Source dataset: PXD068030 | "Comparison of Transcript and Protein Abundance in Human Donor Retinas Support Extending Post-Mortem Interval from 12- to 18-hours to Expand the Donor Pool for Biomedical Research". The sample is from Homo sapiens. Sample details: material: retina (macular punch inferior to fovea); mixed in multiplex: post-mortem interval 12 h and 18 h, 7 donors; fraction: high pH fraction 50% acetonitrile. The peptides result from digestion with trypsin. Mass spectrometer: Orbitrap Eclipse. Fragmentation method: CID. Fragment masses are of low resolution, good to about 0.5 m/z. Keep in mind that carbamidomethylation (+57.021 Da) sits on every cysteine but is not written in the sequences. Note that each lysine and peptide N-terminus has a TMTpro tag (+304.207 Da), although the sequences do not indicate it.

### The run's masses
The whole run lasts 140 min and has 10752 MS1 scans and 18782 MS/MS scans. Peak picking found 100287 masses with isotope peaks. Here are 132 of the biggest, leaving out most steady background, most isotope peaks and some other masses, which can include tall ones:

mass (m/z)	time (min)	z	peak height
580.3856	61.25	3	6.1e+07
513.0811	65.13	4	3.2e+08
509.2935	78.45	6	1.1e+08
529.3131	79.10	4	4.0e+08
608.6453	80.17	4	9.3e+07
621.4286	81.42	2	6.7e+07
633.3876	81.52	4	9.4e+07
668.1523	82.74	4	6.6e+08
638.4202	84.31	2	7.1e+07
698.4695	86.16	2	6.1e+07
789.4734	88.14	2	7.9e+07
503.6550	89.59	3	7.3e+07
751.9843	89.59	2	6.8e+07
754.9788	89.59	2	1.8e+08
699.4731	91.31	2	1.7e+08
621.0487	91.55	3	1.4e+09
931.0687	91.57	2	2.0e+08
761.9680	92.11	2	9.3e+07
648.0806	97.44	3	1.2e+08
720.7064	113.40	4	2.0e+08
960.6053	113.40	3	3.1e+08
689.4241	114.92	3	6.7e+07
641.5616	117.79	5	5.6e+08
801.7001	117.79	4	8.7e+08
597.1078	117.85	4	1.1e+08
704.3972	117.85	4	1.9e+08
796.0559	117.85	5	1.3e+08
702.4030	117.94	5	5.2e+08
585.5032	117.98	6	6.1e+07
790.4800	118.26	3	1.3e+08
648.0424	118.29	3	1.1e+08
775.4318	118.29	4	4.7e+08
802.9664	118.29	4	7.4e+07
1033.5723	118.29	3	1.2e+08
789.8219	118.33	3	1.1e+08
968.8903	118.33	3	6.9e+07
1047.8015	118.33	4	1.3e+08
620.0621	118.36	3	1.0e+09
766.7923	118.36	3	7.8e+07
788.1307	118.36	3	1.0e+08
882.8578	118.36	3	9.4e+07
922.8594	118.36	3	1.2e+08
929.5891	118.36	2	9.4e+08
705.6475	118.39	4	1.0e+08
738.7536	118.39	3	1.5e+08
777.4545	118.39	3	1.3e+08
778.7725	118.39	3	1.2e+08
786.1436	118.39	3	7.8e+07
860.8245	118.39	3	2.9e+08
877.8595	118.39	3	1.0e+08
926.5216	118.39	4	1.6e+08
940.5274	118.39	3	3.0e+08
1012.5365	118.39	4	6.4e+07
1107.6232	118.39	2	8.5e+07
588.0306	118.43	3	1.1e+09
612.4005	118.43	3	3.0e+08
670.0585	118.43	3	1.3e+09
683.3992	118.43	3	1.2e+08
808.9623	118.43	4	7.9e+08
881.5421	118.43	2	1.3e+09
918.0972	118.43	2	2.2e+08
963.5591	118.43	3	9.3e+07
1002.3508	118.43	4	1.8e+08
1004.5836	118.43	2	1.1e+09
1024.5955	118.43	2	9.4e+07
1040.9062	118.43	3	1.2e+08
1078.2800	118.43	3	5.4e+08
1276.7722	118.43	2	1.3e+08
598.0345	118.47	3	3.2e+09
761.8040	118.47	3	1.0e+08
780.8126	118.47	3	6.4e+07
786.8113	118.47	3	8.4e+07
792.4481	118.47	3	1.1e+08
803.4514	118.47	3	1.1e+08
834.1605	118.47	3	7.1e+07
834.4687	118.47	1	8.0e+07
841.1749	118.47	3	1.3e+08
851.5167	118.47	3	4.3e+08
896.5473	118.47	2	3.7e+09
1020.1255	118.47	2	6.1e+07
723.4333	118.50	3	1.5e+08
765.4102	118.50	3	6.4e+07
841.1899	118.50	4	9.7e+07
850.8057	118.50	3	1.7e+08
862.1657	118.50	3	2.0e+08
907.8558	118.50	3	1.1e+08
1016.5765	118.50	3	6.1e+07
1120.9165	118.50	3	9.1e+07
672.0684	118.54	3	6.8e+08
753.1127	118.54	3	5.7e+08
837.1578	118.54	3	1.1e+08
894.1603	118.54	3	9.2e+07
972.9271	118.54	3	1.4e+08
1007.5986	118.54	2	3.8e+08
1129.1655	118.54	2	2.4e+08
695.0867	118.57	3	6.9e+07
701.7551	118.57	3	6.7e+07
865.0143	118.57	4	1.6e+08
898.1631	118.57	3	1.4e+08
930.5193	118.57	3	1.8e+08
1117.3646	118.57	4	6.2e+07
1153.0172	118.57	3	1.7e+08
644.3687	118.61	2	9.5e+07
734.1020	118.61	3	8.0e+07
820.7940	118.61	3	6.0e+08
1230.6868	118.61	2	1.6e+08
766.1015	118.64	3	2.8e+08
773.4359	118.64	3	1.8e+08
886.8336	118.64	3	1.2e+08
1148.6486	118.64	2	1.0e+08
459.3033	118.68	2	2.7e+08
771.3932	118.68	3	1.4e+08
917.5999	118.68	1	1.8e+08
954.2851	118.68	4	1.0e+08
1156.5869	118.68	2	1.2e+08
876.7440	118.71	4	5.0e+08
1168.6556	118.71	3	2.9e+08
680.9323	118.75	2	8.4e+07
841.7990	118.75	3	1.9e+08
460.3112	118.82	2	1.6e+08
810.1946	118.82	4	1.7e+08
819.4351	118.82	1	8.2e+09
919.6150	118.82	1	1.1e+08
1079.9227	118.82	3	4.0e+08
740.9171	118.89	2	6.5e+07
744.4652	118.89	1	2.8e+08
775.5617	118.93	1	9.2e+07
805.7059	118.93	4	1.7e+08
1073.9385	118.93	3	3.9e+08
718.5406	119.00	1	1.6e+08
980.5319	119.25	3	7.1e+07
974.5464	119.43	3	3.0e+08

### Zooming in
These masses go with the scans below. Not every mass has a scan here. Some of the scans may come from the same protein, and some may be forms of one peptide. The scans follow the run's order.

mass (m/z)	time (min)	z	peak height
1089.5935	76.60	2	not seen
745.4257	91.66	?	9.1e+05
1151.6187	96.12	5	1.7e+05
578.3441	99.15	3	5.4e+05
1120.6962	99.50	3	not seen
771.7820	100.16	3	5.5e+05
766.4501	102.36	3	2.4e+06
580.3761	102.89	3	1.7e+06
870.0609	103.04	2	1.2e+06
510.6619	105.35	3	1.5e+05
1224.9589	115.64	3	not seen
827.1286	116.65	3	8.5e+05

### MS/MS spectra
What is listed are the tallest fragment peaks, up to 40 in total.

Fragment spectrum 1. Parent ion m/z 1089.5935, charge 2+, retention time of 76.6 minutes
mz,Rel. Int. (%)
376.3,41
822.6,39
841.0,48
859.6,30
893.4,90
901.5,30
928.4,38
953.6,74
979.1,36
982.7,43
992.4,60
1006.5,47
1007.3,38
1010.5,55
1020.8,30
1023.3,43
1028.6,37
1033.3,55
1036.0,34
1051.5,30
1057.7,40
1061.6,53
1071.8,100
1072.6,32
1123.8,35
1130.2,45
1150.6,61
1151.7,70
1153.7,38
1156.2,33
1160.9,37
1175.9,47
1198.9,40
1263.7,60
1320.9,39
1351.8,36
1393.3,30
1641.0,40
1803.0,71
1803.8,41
Peak identities:
822.6 → y8
893.4 → y9
992.4 → y10
1150.6 → y12
1263.7 → y13
1803.0 → y18
376.3 → b1
1028.6 → b7
Matches:
* AYSTTSIASVAGLTAAAYR	fairly high

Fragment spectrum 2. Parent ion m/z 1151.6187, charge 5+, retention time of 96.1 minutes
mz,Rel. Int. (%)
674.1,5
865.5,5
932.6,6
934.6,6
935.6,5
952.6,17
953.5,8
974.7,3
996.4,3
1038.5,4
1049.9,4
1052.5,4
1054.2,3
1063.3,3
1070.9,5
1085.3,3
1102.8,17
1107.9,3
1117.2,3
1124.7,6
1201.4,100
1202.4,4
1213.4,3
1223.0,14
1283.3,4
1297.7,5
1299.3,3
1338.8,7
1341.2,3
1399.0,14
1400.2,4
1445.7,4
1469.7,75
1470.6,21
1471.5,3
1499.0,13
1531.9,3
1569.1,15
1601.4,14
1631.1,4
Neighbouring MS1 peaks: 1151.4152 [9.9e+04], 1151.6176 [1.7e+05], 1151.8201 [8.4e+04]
Peak identities:
1052.5 → b8
Matches:
* AFCAGGLAPGWKLLVQGHADSGEDRFETNFLLETGDIAFHIKPR	very low
* LHYVVTEVQGPSITVEFSDCKASLQLPM[Oxidation]EKAIETALDCLK at M+1	very low
Another sequence also explains some of the peaks.

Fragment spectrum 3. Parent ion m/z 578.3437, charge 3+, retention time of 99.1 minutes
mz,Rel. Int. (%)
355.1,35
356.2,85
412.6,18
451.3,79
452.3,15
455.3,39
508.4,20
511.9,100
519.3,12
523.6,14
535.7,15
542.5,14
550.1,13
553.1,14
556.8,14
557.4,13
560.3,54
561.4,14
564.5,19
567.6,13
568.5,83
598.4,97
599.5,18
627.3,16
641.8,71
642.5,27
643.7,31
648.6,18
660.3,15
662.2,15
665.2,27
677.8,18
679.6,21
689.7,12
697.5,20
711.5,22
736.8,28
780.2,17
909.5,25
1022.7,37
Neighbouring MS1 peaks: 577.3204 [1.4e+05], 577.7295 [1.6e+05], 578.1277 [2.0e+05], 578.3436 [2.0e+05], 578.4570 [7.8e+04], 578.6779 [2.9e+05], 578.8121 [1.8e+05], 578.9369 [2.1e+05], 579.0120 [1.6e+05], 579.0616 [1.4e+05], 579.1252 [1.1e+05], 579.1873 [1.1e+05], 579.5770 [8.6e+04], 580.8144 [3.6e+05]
Peak identities:
451.3 → y1
564.5 → y2
711.5 → y3
909.5 → b5
455.3 → b5(2+)
1022.7 → b6
511.9 → b6(2+)
641.8 → b8(2+)
452.3 → y1+i
Matches:
* ESQPYLFIK	medium
* EYLLSFPAGK	very low
Another sequence also explains some of the peaks.

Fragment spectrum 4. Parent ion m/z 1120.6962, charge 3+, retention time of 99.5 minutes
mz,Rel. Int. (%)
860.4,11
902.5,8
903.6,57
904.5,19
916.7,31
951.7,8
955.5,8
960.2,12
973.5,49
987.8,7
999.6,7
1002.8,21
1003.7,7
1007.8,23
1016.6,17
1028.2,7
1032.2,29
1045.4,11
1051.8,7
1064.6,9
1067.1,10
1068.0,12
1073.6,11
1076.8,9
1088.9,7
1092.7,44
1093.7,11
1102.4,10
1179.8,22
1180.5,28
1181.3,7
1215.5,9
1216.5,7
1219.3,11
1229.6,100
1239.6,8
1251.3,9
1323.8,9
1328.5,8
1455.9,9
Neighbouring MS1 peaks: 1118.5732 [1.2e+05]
Peak identities:
903.6 → y5
1002.8 → y6
916.7 → b11(2+)
960.2 → b12(2+)
1045.4 → b14(2+)
1073.6 → b15(2+)
1179.8 → b17(2+)
1229.6 → b18(2+)
1007.8 → b13-H2O(2+)
1064.6 → b15-H2O(2+)
1016.6 → b13(2+) or b4-H2O
904.5 → y5+i
1003.7 → y6+i
Matches:
* IKPSTLQVENISIGGVLVPLELK	fairly high

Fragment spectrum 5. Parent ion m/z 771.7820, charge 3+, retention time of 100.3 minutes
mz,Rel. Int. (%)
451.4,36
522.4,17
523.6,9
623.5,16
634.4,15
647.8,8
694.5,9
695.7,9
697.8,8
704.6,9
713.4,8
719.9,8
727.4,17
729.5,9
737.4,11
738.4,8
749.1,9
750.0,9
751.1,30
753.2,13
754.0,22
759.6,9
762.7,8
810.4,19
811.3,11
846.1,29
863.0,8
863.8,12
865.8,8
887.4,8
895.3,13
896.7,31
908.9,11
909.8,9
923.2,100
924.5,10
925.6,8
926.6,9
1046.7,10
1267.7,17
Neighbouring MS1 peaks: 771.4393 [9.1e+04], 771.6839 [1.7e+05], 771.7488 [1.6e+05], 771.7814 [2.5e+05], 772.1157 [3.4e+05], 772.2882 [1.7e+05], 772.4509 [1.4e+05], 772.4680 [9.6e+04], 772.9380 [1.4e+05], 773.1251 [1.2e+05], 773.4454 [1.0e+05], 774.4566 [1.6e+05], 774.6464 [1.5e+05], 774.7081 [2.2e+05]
Peak identities:
451.4 → y1
522.4 → y2
623.5 → y3
694.5 → y4
1046.7 → y8
1267.7 → b8
634.4 → b8(2+)
754.0 → b11(2+)
810.4 → b12(2+)
846.1 → b13(2+)
896.7 → b14(2+)
887.4 → b14-H2O(2+)
923.2 → b15-H2O(2+)
Matches:
* M[Oxidation]LWFQGAIPAAIATAK	fairly high

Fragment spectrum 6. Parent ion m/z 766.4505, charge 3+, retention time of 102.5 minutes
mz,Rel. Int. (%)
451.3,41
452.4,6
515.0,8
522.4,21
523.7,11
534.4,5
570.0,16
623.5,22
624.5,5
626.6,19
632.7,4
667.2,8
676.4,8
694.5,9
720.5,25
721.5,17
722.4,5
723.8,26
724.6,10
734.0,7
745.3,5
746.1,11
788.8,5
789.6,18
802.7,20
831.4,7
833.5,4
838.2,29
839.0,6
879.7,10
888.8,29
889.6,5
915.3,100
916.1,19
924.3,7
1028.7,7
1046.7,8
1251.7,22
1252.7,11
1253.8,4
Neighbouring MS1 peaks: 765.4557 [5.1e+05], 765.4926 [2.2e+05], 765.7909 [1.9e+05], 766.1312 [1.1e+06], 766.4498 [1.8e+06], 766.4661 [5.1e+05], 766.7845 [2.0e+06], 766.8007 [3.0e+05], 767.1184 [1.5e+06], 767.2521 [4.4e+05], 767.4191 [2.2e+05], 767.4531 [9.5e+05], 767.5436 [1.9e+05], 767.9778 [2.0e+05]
Relative to scan 5, this peptide measures about 15.99 Da lighter. The peaks in common include that scan's y1, y2, y3, y4 and y8. Shifted by that mass, divided by the ion's charge: that scan's b8 to 1251.7, b8(2+) to 626.6, b11(2+) to 746.1, b12(2+) to 802.7, b13(2+) to 838.2.
Peak identities:
451.3 → y1
522.4 → y2
623.5 → y3
694.5 → y4
1046.7 → y8
534.4 → b6(2+)
570.0 → b7(2+)
1251.7 → b8
626.6 → b8(2+)
746.1 → b11(2+)
802.7 → b12(2+)
838.2 → b13(2+)
888.8 → b14(2+)
924.3 → b15(2+)
676.4 → y4-H2O
1028.7 → y8-H2O
515.0 → y8-H2O(2+)
879.7 → b14-H2O(2+)
915.3 → b15-H2O(2+)
452.4 → y1+i
624.5 → y3+i
1252.7 → b8+i
Matches:
* MLWFQGAIPAAIATAK	fairly high

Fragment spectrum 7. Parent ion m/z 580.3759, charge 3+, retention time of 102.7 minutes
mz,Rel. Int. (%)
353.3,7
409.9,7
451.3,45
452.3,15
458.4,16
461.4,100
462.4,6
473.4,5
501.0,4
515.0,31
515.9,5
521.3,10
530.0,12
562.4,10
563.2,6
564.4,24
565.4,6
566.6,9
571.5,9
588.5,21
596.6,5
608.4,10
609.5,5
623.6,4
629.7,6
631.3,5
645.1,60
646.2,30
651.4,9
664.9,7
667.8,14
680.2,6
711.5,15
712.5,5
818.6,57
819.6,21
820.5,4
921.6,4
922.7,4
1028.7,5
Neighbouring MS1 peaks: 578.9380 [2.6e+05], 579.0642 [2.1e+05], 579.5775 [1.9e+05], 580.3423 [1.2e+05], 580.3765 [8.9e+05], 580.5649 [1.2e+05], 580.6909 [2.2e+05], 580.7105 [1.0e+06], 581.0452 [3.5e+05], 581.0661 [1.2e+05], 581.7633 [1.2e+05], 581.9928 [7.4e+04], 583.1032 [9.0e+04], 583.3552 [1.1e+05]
Peak identities:
451.3 → y1
564.4 → y2
711.5 → y3
921.6 → y5
461.4 → y5(2+)
566.6 → y7(2+)
608.4 → b3
818.6 → b5
409.9 → b5(2+)
458.4 → b6(2+)
1028.7 → b7
515.0 → b7(2+)
588.5 → b8(2+)
645.1 → b9(2+)
565.4 → y2+i
609.5 → b3+i
712.5 → y3+i
819.6 → b5+i
Matches:
* FGVPIPIFIK	high

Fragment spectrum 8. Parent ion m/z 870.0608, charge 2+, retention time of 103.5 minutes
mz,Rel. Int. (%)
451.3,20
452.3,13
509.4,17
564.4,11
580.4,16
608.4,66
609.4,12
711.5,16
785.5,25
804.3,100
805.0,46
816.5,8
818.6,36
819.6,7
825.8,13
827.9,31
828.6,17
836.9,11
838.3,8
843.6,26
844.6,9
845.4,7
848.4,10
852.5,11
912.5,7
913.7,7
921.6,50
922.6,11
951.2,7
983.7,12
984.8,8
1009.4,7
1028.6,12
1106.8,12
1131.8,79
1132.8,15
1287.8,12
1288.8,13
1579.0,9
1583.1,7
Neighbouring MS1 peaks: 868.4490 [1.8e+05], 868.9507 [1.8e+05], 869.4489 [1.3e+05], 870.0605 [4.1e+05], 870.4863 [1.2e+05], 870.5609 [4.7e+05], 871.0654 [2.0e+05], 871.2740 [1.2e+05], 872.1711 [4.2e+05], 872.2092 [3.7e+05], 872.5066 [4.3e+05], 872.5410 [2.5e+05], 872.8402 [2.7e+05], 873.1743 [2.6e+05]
Same neutral mass as scan 7, at another charge. Shared peaks include scan 7's b3, b5, b7, y1, y2, y3 and y5.
Peak identities:
451.3 → y1
564.4 → y2
711.5 → y3
921.6 → y5
1131.8 → y7
1287.8 → y9
452.3 → b1
509.4 → b2
608.4 → b3
818.6 → b5
1028.6 → b7
1288.8 → b9
580.4 → a3
609.4 → b3+i
819.6 → b5+i
922.6 → y5+i
1132.8 → y7+i
Matches:
* FGVPIPIFIK	high

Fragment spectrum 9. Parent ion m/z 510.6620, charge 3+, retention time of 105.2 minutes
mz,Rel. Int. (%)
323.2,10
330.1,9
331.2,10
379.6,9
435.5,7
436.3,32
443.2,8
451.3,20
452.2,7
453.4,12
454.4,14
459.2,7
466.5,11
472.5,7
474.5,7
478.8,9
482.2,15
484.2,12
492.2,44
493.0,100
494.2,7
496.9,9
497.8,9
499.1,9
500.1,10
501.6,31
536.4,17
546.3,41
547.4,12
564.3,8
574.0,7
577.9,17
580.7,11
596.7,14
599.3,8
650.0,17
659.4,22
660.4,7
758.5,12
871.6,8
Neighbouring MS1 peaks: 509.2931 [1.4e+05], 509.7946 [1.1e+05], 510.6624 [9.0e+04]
Peak identities:
331.2 → y3
459.2 → y4
546.3 → y5
659.4 → y6
330.1 → y6(2+)
758.5 → b4
871.6 → b5
436.3 → b5(2+)
493.0 → b6(2+)
536.4 → b7(2+)
650.0 → b9(2+)
547.4 → y5+i
660.4 → y6+i
Matches:
* LLLNLISQVGR	high

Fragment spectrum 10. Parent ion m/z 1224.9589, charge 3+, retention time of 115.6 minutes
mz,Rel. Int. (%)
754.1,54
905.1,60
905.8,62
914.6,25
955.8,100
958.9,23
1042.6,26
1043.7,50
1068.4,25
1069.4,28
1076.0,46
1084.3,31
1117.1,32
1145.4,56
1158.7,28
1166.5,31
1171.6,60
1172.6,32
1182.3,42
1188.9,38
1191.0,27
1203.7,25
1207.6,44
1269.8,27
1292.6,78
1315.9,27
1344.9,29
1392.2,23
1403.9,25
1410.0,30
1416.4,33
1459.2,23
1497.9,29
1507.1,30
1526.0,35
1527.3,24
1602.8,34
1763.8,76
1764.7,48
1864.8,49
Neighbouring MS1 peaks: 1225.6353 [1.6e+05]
Peak identities:
1145.4 → y8
1292.6 → y9
1763.8 → y14
1864.8 → y15
1182.3 → y20(2+)
1410.0 → y24(2+)
905.1 → b14(2+)
955.8 → b15(2+)
1191.0 → b20(2+)
1507.1 → b11-H2O
1764.7 → y14+i
Matches:
* LVPLQIQLTTLGNLTPSSTVFFCCDMQER	low

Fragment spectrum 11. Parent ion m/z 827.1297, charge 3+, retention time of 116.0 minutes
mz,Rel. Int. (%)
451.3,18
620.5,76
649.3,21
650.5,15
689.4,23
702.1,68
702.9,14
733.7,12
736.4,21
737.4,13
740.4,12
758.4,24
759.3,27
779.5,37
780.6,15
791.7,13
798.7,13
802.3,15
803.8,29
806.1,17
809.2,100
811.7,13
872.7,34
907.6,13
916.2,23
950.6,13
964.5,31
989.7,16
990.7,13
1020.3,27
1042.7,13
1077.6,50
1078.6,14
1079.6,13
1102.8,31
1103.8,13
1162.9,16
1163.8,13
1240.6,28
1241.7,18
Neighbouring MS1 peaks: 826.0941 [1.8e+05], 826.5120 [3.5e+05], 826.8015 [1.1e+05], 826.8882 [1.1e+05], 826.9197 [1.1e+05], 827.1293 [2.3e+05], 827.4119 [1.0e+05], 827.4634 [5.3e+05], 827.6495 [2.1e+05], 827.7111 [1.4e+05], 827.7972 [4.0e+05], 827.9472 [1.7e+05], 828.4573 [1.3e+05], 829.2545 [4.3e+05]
Peak identities:
649.3 → y6
736.4 → y7
964.5 → y9
1077.6 → y10
1240.6 → y11
689.4 → y12(2+)
802.3 → y14(2+)
907.6 → y16(2+)
779.5 → b4
989.7 → b6
1102.8 → b7
702.1 → b9(2+)
758.4 → b10(2+)
872.7 → b12(2+)
916.2 → b13(2+)
620.5 → b8(2+) or y11(2+)
737.4 → y7+i
780.6 → b4+i
1078.6 → y10+i
1103.8 → b7+i
1241.7 → y11+i
Matches:
* LFTLPLLHYLEVSGCGSLR	high

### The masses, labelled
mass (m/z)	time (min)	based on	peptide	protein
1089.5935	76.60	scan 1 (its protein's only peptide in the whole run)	AYSTTSIASVAGLTAAAYR	NDUFA11 (rests on one peptide)
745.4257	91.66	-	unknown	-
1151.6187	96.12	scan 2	AFCAGGLAPGWKLLVQGHADSGEDRFETNFLLETGDIAFHIKPR (only a guess)	-
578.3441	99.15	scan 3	ESQPYLFIK (uncertain)	-
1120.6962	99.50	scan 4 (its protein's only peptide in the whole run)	IKPSTLQVENISIGGVLVPLELK	CNRIP1 (rests on one peptide)
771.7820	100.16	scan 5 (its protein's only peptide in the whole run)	M[Oxidation]LWFQGAIPAAIATAK	UBXN4 (rests on one peptide)
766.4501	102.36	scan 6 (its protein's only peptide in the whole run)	MLWFQGAIPAAIATAK	UBXN4 (rests on one peptide)
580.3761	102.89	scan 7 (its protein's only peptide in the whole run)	FGVPIPIFIK	IGSF9B (rests on one peptide)
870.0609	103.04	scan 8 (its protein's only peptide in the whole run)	FGVPIPIFIK	IGSF9B (rests on one peptide)
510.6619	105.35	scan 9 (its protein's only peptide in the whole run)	LLLNLISQVGR	TRRAP (rests on one peptide)
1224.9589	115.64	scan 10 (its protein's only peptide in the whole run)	LVPLQIQLTTLGNLTPSSTVFFCCDMQER (uncertain)	ISOC1, if the peptide is right (rests on one peptide)
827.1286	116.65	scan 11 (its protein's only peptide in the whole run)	LFTLPLLHYLEVSGCGSLR	LRRC47 (rests on one peptide)